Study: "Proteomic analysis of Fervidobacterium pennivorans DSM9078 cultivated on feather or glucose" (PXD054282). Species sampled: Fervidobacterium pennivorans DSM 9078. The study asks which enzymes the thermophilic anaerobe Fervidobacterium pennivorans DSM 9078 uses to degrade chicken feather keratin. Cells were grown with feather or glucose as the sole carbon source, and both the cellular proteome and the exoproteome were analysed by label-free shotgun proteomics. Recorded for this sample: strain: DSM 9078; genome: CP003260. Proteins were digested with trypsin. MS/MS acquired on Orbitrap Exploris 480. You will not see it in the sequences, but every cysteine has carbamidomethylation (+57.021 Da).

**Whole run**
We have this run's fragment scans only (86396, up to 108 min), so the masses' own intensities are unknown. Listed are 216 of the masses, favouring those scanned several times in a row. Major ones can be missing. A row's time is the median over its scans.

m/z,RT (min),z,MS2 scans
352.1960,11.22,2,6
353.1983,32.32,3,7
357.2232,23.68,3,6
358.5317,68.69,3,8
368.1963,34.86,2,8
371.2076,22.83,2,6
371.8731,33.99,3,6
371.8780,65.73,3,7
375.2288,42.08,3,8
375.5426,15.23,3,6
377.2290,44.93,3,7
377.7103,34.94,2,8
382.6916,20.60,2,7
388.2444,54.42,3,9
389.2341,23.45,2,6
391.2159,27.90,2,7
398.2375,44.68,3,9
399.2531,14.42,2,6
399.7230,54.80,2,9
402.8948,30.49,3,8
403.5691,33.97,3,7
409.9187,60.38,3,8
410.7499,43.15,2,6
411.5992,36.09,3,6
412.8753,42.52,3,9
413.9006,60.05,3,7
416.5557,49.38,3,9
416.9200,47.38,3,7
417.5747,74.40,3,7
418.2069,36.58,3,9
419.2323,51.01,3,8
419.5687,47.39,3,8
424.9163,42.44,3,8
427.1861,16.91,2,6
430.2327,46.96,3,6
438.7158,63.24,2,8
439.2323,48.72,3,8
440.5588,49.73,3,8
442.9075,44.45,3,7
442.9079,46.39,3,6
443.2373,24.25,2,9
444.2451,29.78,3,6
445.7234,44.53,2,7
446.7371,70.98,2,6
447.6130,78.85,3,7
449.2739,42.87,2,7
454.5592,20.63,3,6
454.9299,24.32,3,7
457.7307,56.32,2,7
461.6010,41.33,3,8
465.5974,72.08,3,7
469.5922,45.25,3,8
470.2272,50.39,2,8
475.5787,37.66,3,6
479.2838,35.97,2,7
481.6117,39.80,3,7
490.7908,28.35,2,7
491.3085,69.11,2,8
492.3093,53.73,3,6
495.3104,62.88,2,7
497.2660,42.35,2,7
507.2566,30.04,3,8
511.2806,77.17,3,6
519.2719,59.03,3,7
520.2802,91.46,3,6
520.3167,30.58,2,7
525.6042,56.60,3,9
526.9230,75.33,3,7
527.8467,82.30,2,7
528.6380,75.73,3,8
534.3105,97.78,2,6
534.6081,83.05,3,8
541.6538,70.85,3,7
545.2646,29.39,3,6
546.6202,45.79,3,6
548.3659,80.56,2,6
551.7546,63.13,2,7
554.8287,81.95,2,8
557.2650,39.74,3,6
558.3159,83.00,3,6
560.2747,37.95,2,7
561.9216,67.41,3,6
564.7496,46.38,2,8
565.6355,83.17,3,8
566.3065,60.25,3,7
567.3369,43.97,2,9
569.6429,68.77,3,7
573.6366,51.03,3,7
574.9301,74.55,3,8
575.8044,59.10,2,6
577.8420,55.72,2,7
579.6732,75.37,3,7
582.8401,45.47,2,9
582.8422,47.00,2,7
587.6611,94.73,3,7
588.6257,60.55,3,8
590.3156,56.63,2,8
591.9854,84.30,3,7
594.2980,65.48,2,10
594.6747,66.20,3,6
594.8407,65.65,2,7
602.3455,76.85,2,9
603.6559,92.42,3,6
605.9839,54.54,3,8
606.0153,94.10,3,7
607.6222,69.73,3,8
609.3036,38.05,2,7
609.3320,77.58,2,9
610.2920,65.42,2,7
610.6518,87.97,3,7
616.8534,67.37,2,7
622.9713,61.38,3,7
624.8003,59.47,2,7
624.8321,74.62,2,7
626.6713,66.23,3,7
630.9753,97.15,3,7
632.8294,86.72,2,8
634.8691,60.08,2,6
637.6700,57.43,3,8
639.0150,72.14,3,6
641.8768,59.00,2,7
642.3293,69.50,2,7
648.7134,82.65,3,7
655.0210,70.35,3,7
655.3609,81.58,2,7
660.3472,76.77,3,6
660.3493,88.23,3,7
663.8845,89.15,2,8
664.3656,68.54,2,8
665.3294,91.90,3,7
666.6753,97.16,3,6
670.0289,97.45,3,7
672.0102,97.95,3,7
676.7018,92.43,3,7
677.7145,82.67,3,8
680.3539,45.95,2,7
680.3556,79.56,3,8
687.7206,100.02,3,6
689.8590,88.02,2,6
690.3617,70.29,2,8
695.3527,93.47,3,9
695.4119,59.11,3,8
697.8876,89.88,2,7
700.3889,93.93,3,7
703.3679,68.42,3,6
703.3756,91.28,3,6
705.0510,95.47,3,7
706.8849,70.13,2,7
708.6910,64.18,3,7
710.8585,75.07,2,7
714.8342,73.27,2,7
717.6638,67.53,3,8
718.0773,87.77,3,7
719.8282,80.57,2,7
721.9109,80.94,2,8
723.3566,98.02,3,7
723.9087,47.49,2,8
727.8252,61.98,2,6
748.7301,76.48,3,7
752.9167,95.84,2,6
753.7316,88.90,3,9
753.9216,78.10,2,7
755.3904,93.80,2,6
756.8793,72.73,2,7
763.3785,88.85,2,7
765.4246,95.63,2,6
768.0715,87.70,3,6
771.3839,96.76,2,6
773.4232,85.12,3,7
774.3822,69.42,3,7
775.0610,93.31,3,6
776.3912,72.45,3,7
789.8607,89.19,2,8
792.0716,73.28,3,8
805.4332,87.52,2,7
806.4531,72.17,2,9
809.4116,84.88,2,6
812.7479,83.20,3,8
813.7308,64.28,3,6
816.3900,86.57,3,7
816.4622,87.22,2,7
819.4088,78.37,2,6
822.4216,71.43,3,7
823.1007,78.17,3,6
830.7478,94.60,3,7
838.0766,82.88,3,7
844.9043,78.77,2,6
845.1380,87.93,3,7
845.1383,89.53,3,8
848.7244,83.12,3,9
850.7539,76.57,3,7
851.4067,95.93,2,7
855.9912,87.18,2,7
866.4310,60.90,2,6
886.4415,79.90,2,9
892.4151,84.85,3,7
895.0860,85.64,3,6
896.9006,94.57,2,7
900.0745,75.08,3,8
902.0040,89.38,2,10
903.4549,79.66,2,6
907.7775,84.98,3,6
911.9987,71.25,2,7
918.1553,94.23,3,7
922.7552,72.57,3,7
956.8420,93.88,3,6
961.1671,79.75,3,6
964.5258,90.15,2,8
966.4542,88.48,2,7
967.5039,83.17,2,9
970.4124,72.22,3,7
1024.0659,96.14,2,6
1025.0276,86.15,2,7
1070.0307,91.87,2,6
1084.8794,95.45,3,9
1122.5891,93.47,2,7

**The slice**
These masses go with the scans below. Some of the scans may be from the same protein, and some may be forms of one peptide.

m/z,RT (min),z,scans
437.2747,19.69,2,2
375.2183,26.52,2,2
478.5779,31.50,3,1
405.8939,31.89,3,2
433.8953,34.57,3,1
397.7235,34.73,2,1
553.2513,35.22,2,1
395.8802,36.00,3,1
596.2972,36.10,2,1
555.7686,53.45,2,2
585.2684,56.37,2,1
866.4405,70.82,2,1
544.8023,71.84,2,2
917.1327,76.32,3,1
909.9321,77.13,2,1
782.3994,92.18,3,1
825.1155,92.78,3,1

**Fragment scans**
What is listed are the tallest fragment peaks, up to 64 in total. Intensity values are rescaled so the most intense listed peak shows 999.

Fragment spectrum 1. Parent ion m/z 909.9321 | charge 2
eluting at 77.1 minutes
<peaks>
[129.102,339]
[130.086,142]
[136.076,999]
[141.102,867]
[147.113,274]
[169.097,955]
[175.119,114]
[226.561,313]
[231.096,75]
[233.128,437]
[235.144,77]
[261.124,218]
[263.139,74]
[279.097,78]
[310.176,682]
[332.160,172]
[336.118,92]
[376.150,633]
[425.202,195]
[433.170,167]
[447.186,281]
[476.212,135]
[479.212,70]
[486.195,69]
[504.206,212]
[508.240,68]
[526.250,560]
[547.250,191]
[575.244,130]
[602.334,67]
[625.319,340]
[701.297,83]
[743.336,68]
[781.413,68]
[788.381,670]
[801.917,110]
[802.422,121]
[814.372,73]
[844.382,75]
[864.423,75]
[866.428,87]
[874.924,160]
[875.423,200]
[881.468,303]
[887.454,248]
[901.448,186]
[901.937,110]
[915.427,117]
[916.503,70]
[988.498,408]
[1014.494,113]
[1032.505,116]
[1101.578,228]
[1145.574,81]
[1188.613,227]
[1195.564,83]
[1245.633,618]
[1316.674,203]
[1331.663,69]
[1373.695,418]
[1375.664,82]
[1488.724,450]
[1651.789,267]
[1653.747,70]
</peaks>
Interpretation: unidentified
Seems to contain ions of: APYDGAGSLTVYVTDYK [z=2] - 147.11 = y_1, 169.10 = b_2, 310.18 = y_2, 332.16 = b_3, 425.20 = y_3, 447.19 = b_4, 504.21 = b_5, 526.25 = y_4, 575.24 = b_6, 625.32 = y_5, 788.38 = y_6, 887.45 = y_7, 988.50 = y_8, 1032.51 = b_11, 1101.58 = y_9, 1188.61 = y_10, 1195.56 = b_12, 1245.63 = y_11, 1316.67 = y_12, 1373.70 = y_13, 1488.72 = y_14, 1651.79 = y_15

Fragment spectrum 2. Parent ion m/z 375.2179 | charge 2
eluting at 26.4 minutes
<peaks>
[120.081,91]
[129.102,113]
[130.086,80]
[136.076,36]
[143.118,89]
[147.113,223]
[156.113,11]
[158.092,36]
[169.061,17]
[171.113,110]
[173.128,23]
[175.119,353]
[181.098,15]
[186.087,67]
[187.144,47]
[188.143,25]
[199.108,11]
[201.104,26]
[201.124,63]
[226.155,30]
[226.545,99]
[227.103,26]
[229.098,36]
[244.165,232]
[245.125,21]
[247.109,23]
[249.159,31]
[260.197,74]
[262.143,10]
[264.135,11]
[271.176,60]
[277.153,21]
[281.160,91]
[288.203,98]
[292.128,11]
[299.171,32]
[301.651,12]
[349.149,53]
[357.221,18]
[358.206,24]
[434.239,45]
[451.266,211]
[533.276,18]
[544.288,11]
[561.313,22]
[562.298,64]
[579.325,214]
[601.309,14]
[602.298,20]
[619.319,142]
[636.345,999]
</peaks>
Interpretation: no reliable match

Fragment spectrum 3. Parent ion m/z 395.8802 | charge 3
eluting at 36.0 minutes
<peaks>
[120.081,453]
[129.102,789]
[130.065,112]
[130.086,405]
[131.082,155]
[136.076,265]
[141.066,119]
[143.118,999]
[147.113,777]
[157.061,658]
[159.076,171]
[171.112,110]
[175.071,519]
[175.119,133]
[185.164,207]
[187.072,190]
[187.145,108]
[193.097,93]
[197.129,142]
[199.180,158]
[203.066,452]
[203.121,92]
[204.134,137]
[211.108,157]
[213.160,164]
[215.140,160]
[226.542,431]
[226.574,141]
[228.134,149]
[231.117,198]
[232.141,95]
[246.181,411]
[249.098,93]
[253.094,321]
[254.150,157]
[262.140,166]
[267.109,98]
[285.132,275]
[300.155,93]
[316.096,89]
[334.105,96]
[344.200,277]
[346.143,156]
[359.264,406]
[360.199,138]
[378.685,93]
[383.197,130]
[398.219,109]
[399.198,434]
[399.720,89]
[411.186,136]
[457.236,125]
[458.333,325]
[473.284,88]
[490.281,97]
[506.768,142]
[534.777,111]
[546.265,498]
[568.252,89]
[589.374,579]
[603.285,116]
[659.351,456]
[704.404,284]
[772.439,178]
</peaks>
Interpretation: VQGEILFHDK
Probability: 0.99
Fragment annotation: 129.10 = y_1-H2O, 147.11 = y_1, 546.27 = y_4, 659.35 = y_5, 120.08 = Imm-F, 399.20 = y_3, 130.09 = y_1-NH3, 772.44 = y_6, 262.14 = y_2, 211.11 = b_2-NH3, 228.13 = b_2, 534.78 = y_9-H2O++, 398.22 = LFH internal, 300.16 = GEI internal

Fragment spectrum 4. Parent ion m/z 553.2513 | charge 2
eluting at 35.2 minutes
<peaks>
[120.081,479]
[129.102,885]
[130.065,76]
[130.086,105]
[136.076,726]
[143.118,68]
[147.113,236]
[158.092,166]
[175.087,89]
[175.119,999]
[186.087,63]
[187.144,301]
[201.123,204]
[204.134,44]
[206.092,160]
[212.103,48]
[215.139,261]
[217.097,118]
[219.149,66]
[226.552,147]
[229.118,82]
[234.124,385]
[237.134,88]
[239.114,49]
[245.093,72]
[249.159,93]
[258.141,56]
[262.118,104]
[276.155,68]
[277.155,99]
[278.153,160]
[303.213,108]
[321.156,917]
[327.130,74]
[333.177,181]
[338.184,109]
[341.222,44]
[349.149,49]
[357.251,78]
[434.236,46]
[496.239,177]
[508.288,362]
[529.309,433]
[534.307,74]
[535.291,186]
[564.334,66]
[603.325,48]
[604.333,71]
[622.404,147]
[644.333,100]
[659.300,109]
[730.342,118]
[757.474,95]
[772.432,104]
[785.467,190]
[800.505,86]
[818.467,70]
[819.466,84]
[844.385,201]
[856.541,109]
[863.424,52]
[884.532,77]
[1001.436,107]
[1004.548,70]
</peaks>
Interpretation: NFNAYYGEK
Probability: 0.99
Fragment annotation: 129.10 = y_1-H2O, 136.08 = Imm-Y, 120.08 = Imm-F, 234.12 = a_2, 147.11 = y_1, 844.39 = y_7, 333.18 = y_3, 496.24 = y_4, 730.34 = y_6, 659.30 = y_5, 130.09 = y_1-NH3, 262.12 = b_2, 245.09 = b_2-NH3, 276.16 = y_2, 258.14 = y_2-H2O, 349.15 = NAY internal

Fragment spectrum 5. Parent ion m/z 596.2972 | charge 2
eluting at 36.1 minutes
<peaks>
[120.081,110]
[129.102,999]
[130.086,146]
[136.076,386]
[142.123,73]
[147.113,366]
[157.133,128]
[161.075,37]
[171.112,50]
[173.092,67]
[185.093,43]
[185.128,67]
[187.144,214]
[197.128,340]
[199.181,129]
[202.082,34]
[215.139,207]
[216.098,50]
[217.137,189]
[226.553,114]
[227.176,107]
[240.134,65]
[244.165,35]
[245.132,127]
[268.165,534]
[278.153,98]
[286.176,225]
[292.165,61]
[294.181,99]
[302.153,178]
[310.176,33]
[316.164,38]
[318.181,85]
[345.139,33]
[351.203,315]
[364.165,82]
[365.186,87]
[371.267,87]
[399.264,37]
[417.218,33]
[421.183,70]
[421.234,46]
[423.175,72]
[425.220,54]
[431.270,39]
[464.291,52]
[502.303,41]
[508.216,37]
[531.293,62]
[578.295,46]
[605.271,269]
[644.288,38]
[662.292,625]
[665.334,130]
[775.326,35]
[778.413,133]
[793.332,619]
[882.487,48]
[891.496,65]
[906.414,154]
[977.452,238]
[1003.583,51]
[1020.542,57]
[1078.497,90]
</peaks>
Interpretation: ITAIMGPSGCGK
Probability: 0.99
Fragment annotation: 129.10 = y_1-H2O, 662.29 = y_7, 793.33 = y_8, 268.17 = b_3-H2O, 147.11 = y_1, 197.13 = b_2-H2O, 605.27 = y_6, 977.45 = y_10, 286.18 = b_3, 187.14 = a_2, 215.14 = b_2, 217.14 = IM-CO internal, 302.15 = IMG internal, 906.41 = y_9, 130.09 = y_1-NH3, 157.13 = AI-CO internal, 245.13 = IM internal, 1078.50 = y_11, 371.27 = a_4, 364.17 = y_3, 421.18 = y_4, 185.13 = AI internal, 173.09 = TA internal, 185.09 = PS internal, 399.26 = b_4, 508.22 = y_5, 775.33 = y_8-H2O, 417.22 = TAIM internal

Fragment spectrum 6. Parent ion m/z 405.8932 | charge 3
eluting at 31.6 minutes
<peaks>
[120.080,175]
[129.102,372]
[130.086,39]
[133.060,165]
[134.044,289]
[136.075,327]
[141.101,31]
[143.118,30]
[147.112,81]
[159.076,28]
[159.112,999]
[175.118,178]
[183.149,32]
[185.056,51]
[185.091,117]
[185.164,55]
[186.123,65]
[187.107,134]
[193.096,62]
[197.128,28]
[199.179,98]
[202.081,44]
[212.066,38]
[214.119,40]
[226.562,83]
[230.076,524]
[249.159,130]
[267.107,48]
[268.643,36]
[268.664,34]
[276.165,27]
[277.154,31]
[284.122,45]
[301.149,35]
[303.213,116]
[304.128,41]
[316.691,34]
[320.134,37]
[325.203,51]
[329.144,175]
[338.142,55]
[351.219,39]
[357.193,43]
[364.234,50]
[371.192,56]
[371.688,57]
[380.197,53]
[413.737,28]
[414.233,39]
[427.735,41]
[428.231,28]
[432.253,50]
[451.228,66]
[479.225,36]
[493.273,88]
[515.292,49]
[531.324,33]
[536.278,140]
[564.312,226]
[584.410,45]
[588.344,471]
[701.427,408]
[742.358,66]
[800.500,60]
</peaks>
Interpretation: SVDNVLGVEKR
Probability: 0.99
Fragment annotation: 159.11 = a_2, 588.34 = y_5, 701.43 = y_6, 175.12 = y_1, 329.14 = VDN internal, 187.11 = b_2, 303.21 = y_2, 800.50 = y_7, 432.25 = y_3, 515.29 = y_9++, 284.12 = b_3-H2O, 351.22 = y_6++, 414.23 = GVEK internal, 531.32 = y_4

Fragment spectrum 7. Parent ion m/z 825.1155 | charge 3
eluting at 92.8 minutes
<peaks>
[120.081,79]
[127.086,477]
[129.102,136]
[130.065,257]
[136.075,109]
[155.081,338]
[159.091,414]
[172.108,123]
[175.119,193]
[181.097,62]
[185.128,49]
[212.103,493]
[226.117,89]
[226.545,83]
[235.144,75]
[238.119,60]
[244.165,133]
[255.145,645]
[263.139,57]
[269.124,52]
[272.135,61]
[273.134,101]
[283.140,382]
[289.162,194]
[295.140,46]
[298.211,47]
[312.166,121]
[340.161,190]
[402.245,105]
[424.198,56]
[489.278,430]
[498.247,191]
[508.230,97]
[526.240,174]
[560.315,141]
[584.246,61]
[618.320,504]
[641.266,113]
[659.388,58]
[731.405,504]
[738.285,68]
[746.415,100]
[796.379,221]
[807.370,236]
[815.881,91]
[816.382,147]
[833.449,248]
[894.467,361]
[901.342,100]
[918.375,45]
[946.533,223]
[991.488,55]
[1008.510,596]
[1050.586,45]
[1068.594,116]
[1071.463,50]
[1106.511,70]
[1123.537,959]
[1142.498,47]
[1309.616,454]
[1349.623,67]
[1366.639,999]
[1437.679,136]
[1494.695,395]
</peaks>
Interpretation: LALLKPEDSTWSSVLSSVGTGGIR
Probability: 0.90
Fragment annotation: 159.09 = Imm-W, 833.45 = y_9, 946.53 = y_10, 175.12 = y_1, 560.32 = y_6, 1068.59 = b_10, 402.25 = y_4, 746.42 = y_8, 659.39 = y_7, 185.13 = b_2, 298.21 = b_3, 1050.59 = b_10-H2O

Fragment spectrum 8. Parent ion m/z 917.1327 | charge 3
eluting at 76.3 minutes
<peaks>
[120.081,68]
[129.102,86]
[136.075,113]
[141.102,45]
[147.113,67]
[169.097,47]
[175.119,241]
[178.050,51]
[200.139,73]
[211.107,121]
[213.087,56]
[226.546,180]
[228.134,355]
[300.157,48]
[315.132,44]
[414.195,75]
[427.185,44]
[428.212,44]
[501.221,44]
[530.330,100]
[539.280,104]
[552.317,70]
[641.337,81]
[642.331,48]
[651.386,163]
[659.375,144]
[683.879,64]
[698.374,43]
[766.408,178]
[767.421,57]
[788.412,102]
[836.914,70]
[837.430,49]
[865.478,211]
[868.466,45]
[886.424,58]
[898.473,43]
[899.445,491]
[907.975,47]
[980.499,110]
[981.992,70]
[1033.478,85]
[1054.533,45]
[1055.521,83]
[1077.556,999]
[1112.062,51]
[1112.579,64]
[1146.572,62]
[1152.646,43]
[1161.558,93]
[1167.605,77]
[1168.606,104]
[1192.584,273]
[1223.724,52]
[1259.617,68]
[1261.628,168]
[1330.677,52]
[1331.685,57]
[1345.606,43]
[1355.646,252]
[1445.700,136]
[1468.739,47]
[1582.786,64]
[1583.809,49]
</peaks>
Interpretation: VQGEILFHDKNIYDPDVDVYTLR
Probability: 0.99
Fragment annotation: 1077.56 = y_9, 228.13 = b_2, 1192.58 = y_10, 1355.65 = y_11, 175.12 = y_1, 865.48 = y_7, 766.41 = y_6, 1261.63 = y_21++, 651.39 = y_5, 211.11 = b_2-NH3, 136.08 = Imm-Y, 980.50 = y_8, 539.28 = y_9++, 1168.61 = y_19++, 1055.52 = y_17++, 641.34 = b_11++, 1167.61 = b_10, 414.20 = b_4, 200.14 = a_2, 552.32 = y_4, 981.99 = y_16++, 836.91 = b_14++, 120.08 = Imm-F, 1582.79 = y_13, 213.09 = DP internal, 1112.06 = y_18++, 300.16 = GEI internal, 1468.74 = y_12, 428.21 = QGEI internal, 315.13 = QGE internal, 427.19 = DPDV internal

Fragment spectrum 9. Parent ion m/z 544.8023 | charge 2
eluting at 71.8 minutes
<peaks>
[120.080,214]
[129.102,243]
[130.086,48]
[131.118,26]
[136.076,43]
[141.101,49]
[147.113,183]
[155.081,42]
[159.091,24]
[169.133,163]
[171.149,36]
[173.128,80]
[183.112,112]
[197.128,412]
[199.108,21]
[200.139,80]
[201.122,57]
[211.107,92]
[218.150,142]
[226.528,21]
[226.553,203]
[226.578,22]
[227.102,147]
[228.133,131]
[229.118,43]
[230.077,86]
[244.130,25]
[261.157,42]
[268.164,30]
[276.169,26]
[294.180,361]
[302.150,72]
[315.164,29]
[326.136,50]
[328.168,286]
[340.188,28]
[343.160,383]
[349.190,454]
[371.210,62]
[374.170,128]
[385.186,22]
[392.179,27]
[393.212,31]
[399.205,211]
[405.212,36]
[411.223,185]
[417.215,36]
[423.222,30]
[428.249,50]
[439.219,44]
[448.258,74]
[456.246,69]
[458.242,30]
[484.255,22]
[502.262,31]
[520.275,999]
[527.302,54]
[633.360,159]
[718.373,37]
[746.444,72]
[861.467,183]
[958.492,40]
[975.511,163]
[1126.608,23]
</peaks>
Interpretation: INDLIPEFK
Probability: 0.99
Fragment annotation: 520.28 = y_4, 343.16 = b_3, 294.18 = y_2, 129.10 = y_1-H2O, 120.08 = Imm-F, 861.47 = y_7, 147.11 = y_1, 975.51 = y_8, 633.36 = y_5, 227.10 = PE internal, 228.13 = b_2, 374.17 = PEF internal, 211.11 = b_2-NH3, 230.08 = ND internal, 200.14 = a_2, 746.44 = y_6, 456.25 = b_4, 201.12 = DL-CO internal, 428.25 = a_4, 326.14 = b_3-NH3, 130.09 = y_1-NH3, 439.22 = b_4-NH3, 229.12 = DL internal, 958.49 = y_8-NH3, 405.21 = y_3-H2O, 502.26 = y_4-H2O, 423.22 = y_3, 315.16 = a_3, 340.19 = IPE internal, 276.17 = y_2-H2O, 199.11 = PE-CO internal

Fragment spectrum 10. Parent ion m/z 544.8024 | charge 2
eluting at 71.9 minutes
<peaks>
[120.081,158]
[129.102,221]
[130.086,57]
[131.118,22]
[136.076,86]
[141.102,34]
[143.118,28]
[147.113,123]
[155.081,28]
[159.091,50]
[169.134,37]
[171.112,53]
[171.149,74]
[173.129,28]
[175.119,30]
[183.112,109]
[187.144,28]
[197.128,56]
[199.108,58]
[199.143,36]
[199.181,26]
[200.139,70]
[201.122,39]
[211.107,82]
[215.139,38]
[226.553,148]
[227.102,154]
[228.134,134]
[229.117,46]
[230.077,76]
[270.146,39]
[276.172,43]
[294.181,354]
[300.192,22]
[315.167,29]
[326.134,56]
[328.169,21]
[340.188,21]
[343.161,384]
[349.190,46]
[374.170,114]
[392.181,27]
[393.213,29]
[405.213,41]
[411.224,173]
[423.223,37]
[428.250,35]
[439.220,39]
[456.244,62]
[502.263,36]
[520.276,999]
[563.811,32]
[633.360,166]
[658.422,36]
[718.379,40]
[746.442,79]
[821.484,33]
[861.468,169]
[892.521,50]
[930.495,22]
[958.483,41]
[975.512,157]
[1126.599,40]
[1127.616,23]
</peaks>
Same precursor as scan 9 and at about the same time. Shared peaks include that scan's y_1, y_2, y_3, y_4, y_5, y_6, y_7 and y_8.
Interpretation: INDLIPEFK
Probability: 0.99
Fragment annotation: 520.28 = y_4, 343.16 = b_3, 294.18 = y_2, 129.10 = y_1-H2O, 861.47 = y_7, 633.36 = y_5, 120.08 = Imm-F, 975.51 = y_8, 227.10 = PE internal, 228.13 = b_2, 147.11 = y_1, 374.17 = PEF internal, 211.11 = b_2-NH3, 746.44 = y_6, 230.08 = ND internal, 200.14 = a_2, 456.24 = b_4, 199.11 = PE-CO internal, 130.09 = y_1-NH3, 326.13 = b_3-NH3, 229.12 = DL internal, 276.17 = y_2-H2O, 405.21 = y_3-H2O, 958.48 = y_8-NH3, 439.22 = b_4-NH3, 201.12 = DL-CO internal, 423.22 = y_3, 502.26 = y_4-H2O, 428.25 = a_4, 315.17 = a_3, 340.19 = IPE internal

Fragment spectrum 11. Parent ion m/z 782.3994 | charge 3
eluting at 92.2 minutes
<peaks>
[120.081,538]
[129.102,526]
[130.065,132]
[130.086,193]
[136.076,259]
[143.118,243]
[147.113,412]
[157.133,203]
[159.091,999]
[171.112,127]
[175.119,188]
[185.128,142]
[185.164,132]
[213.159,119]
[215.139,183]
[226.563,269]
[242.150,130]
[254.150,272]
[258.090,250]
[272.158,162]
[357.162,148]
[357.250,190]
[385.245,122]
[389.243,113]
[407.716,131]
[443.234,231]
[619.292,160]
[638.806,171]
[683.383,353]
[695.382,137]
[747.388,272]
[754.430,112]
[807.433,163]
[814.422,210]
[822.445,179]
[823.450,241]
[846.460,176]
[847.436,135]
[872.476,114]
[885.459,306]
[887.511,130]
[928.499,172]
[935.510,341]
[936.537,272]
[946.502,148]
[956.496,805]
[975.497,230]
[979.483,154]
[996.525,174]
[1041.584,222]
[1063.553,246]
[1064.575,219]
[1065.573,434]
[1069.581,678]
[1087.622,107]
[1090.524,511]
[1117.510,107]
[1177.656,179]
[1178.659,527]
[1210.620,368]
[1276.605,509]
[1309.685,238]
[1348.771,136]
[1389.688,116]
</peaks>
Interpretation: VRNALEMAALWDEVKDDLEK
Probability: 0.99
Fragment annotation: 159.09 = Imm-W, 956.50 = b_9, 1069.58 = b_10, 120.08 = b_2-NH3++, 129.10 = y_1-H2O, 1090.52 = y_9, 1276.61 = y_10, 147.11 = y_1, 683.38 = b_6, 885.46 = b_8, 747.39 = y_6, 443.23 = b_8++, 975.50 = y_8, 1041.58 = a_10, 814.42 = b_7, 157.13 = AL-CO internal, 130.09 = y_1-NH3, 846.46 = y_7, 928.50 = a_9, 638.81 = y_10++, 619.29 = y_5, 979.48 = y_17-H2O++, 185.13 = AL internal, 407.72 = b_7++, 1389.69 = y_11, 389.24 = y_3
Probable co-eluting peptide: LTGIIEIQFGTTIR [z=2] - 175.12 = y_1, 215.14 = b_2, 272.16 = b_3, 385.25 = b_4, 822.45 = y_7, 1064.58 = y_9, 1177.66 = y_10

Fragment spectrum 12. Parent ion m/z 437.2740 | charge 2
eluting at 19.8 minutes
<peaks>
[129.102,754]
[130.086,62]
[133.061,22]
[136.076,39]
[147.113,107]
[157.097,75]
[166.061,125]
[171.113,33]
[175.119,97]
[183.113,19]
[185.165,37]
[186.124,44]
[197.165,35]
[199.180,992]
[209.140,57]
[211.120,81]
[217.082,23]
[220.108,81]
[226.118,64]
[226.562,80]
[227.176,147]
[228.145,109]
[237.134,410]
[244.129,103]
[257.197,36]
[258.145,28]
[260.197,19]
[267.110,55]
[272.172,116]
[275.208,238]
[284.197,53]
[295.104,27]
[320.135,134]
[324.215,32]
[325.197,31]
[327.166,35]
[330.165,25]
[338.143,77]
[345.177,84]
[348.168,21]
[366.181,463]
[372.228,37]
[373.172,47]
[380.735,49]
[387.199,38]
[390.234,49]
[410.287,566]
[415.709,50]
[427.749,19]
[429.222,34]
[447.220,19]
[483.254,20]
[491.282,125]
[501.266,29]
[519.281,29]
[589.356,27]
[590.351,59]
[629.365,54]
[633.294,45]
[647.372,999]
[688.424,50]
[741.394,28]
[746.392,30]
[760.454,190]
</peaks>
Interpretation: LIGVTDKK
Probability: 0.99
Fragment annotation: 647.37 = y_6, 199.18 = a_2, 129.10 = y_1-H2O, 275.21 = y_2, 760.45 = y_7, 227.18 = b_2, 491.28 = y_4, 147.11 = y_1, 244.13 = DK internal, 345.18 = TDK internal, 157.10 = GV internal, 130.09 = y_1-NH3, 590.35 = y_5, 629.37 = y_6-H2O, 284.20 = b_3, 380.74 = y_7++, 390.23 = y_3, 373.17 = GVTD internal, 372.23 = y_3-H2O, 257.20 = y_2-H2O, 327.17 = TDK-H2O internal, 171.11 = IG internal, 258.15 = GVT internal, 217.08 = TD internal

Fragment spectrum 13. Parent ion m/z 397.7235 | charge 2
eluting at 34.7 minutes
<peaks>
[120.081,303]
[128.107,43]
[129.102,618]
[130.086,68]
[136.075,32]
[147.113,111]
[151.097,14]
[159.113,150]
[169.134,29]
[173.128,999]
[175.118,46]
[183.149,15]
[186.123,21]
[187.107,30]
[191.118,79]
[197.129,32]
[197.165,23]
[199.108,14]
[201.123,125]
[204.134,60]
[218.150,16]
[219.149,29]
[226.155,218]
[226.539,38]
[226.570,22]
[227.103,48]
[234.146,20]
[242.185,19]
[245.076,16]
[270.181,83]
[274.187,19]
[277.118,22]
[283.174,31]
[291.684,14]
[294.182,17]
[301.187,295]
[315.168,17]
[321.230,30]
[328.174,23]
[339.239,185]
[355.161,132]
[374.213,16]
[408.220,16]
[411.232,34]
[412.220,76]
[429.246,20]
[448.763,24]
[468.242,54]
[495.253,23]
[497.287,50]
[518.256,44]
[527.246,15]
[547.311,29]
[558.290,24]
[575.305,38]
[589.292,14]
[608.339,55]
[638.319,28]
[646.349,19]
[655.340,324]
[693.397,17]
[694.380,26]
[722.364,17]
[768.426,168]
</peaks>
Interpretation: SVISNFK
Probability: 0.80
Fragment annotation: 129.10 = y_1-H2O, 120.08 = Imm-F, 159.11 = a_2, 147.11 = y_1, 130.09 = y_1-NH3, 608.34 = y_5, 187.11 = b_2, 495.25 = y_4, 294.18 = y_2, 408.22 = y_3
Probable co-eluting peptide: SLPKLPEQPGK [z=3] - 201.12 = b_2, 204.13 = y_2, 301.19 = y_3, 429.25 = y_4, 558.29 = y_5, 655.34 = y_6, 768.43 = y_7

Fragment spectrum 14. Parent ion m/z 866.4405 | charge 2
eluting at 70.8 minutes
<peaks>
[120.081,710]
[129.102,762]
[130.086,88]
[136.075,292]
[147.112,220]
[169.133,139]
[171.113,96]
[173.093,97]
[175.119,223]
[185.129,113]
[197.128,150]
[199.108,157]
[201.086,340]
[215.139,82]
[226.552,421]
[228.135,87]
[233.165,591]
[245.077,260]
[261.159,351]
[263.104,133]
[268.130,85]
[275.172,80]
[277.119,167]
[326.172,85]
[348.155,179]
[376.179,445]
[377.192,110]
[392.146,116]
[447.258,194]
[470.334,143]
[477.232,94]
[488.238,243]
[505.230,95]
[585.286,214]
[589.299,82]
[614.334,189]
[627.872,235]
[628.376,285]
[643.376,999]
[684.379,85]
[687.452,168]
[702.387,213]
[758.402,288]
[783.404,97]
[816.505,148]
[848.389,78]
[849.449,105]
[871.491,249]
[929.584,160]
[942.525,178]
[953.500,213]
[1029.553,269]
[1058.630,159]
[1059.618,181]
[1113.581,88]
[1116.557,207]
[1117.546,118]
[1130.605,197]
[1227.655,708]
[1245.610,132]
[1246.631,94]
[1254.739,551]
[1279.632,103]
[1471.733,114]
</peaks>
Interpretation: LFDEPTSALDPVATQK
Probability: 0.99
Fragment annotation: 643.38 = y_6, 129.10 = y_1-H2O, 120.08 = Imm-F, 1227.66 = y_12, 233.17 = a_2, 261.16 = b_2, 758.40 = y_7, 1029.55 = y_10, 871.49 = y_8, 147.11 = y_1, 585.29 = PTSALD internal, 1130.61 = y_11, 447.26 = y_4, 614.33 = y_12++, 942.53 = y_9, 392.15 = FDE internal, 1471.73 = y_14, 505.23 = b_4, 477.23 = a_4, 1113.58 = y_11-NH3, 130.09 = y_1-NH3, 326.17 = LDP internal, 275.17 = y_2

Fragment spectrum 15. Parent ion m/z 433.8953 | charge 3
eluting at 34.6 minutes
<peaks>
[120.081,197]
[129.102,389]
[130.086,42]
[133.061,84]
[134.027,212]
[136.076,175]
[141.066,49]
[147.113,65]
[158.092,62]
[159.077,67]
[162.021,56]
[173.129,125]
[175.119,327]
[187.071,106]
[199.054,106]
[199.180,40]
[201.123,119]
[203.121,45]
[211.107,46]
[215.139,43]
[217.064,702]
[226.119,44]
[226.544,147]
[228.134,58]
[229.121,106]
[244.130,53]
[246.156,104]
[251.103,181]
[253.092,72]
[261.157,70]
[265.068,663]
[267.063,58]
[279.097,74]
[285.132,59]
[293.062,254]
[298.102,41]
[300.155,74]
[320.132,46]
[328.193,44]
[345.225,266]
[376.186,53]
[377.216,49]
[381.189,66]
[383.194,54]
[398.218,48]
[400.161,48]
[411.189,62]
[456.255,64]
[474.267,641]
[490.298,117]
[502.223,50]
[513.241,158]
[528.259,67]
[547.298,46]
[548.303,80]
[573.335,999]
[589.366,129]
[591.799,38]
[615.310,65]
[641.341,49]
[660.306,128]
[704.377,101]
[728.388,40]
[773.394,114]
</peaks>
Against scan 3, this peptide measures about 114.05 Da heavier. The peaks in common include that scan's b_2. Shifted by that mass: scan 3's y_1 to 261.16 (y_2 here), y_2 to 376.19 (y_3 here), y_3 to 513.24 (y_4 here), y_4 to 660.31 (y_5 here), y_5 to 773.39 (y_6 here).
Interpretation: VQGEILFHDKN
Probability: 0.90
Fragment annotation: 120.08 = Imm-F, 513.24 = y_4, 660.31 = y_5, 773.39 = y_6, 133.06 = y_1, 261.16 = y_2, 528.26 = y_9-NH3++, 228.13 = b_2, 244.13 = y_2-NH3, 376.19 = y_3, 211.11 = b_2-NH3, 591.80 = y_10-H2O++

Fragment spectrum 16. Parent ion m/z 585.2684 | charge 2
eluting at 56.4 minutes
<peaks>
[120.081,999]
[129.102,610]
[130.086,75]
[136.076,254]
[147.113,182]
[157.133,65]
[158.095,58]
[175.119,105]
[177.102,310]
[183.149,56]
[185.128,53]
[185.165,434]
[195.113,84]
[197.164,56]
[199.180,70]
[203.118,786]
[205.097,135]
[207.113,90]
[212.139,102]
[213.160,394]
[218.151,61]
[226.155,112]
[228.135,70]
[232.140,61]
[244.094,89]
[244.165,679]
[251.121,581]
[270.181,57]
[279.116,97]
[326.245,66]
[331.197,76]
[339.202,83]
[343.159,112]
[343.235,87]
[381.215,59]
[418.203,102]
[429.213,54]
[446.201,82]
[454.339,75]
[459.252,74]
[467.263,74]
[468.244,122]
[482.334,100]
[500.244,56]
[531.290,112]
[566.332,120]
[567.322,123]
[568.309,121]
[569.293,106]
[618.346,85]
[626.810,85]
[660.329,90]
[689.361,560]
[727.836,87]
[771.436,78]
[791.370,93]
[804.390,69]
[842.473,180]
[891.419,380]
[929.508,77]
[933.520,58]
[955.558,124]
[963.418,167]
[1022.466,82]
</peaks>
Interpretation: FMSDPFNSPK
Probability: 0.99
Fragment annotation: 120.08 = Imm-F, 244.17 = y_2, 129.10 = y_1-H2O, 251.12 = a_2, 689.36 = y_6, 891.42 = y_8, 147.11 = y_1, 226.16 = y_2-H2O, 279.12 = b_2, 446.20 = PFNS internal, 1022.47 = y_9, 331.20 = y_3, 130.09 = y_1-NH3, 804.39 = y_7
Probable co-eluting peptide: VLIANSNLVPK [z=2] - 213.16 = b_2, 326.25 = b_3, 343.24 = y_3, 771.44 = y_7, 842.47 = y_8, 955.56 = y_9

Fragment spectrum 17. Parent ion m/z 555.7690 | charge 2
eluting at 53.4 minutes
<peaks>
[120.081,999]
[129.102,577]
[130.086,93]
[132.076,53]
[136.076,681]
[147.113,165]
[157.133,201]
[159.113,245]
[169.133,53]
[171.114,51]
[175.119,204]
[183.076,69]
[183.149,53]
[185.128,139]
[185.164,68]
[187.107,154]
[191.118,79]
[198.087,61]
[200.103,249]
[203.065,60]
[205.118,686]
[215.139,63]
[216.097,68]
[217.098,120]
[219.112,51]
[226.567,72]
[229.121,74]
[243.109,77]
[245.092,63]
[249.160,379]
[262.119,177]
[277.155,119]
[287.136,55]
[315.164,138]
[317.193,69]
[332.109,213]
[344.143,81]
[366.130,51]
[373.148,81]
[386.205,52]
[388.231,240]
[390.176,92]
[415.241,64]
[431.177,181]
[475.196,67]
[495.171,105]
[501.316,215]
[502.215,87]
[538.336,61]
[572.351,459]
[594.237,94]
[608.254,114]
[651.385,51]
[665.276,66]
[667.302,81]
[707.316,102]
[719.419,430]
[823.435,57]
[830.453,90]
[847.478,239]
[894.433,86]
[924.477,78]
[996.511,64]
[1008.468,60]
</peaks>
Interpretation: DISEVYEQK
Probability: 0.25
Fragment annotation: 136.08 = Imm-Y, 129.10 = y_1-H2O, 147.11 = y_1, 707.32 = b_6, 130.09 = y_1-NH3, 229.12 = b_2, 386.21 = y_3-H2O

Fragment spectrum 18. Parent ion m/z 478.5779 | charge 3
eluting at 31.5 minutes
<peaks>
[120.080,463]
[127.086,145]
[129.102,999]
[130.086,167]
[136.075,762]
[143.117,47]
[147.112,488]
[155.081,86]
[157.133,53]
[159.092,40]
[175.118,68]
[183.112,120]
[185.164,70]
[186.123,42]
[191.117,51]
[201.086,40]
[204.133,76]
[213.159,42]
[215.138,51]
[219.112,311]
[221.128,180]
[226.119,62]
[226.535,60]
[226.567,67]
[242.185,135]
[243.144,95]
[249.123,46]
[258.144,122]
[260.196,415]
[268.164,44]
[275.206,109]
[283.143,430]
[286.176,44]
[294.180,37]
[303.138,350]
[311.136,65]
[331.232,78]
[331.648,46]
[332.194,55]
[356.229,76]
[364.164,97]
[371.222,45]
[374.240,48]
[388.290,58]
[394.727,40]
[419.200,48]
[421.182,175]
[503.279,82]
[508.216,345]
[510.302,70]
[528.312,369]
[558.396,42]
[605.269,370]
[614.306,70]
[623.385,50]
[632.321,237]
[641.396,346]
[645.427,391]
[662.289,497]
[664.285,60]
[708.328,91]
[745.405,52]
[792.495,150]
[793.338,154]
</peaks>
Compared with scan 5, the neutral mass is about 242.13 Da heavier. Recurring here: scan 5's y_1, y_3, y_4, y_5, y_6, y_7 and y_8. Shifted by that mass: scan 5's b_3 to 528.31 (b_5 here), b_4 to 641.40 (b_6 here).
Interpretation: NKITAIMGPSGCGK
Probability: 0.99
Fragment annotation: 129.10 = y_1-H2O, 662.29 = y_7, 147.11 = y_1, 605.27 = y_6, 528.31 = b_5, 303.14 = y_6++, 641.40 = b_6, 508.22 = y_5, 421.18 = y_4, 130.09 = y_1-NH3, 793.34 = y_8, 364.16 = y_3, 243.14 = b_2, 356.23 = b_3, 204.13 = y_2, 510.30 = b_5-H2O, 226.12 = b_2-NH3, 623.39 = b_6-H2O, 331.65 = y_7++, 268.16 = ITA-H2O internal, 286.18 = ITA internal, 186.12 = y_2-H2O
Probable co-eluting peptide: YFSGIIKK [z=2] - 275.21 = y_2, 311.14 = b_2, 388.29 = y_3, 558.40 = y_5, 645.43 = y_6, 792.50 = y_7

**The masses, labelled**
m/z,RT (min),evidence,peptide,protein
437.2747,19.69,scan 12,LIGVTDKK,"Phosphate ABC transporter ATP-binding protein, PhoT family (H9UEA7)"
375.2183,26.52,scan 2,unlabelled,-
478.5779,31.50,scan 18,NKITAIMGPSGCGK,"Phosphate ABC transporter ATP-binding protein, PhoT family (H9UEA7)"
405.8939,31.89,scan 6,SVDNVLGVEKR,DUF501 domain-containing protein (H9UET5)
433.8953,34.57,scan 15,VQGEILFHDKN,"Phosphate ABC transporter ATP-binding protein, PhoT family (H9UEA7)"
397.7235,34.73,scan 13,SVISNFK (uncertain),"LmbE-like protein (H9UA55), if the peptide is right"
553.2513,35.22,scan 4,NFNAYYGEK,"Phosphate ABC transporter ATP-binding protein, PhoT family (H9UEA7)"
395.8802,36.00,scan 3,VQGEILFHDK,"Phosphate ABC transporter ATP-binding protein, PhoT family (H9UEA7)"
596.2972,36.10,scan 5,ITAIMGPSGCGK,"Phosphate ABC transporter ATP-binding protein, PhoT family (H9UEA7)"
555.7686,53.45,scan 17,DISEVYEQK (only a guess),"LmbE-like protein (H9UA55), if the peptide is right"
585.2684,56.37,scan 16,FMSDPFNSPK,LmbE-like protein (H9UA55)
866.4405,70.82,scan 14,LFDEPTSALDPVATQK,"Phosphate ABC transporter ATP-binding protein, PhoT family (H9UEA7)"
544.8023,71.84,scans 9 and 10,INDLIPEFK,"Phosphate ABC transporter ATP-binding protein, PhoT family (H9UEA7)"
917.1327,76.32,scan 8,VQGEILFHDKNIYDPDVDVYTLR,"Phosphate ABC transporter ATP-binding protein, PhoT family (H9UEA7)"
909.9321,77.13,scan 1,unlabelled,-
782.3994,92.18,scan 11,VRNALEMAALWDEVKDDLEK,"Phosphate ABC transporter ATP-binding protein, PhoT family (H9UEA7)"
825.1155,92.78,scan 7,LALLKPEDSTWSSVLSSVGTGGIR,DUF501 domain-containing protein (H9UET5)

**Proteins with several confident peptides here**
- Scans 3, 4, 5, 8, 9, 10, 11, 12, 14, 15 and 18: 10 peptides of Phosphate ABC transporter ATP-binding protein, PhoT family (Ferpe_1797, H9UEA7). These scans cover residues 10-18, 31-44, 54-85, 112-119, 125-144 and 171-186 of its 252 residues.
- Scans 6 and 7: 2 peptides of DUF501 domain-containing protein (Ferpe_1980, H9UET5). These scans cover residues 19-29 and 102-125 of its 169 residues.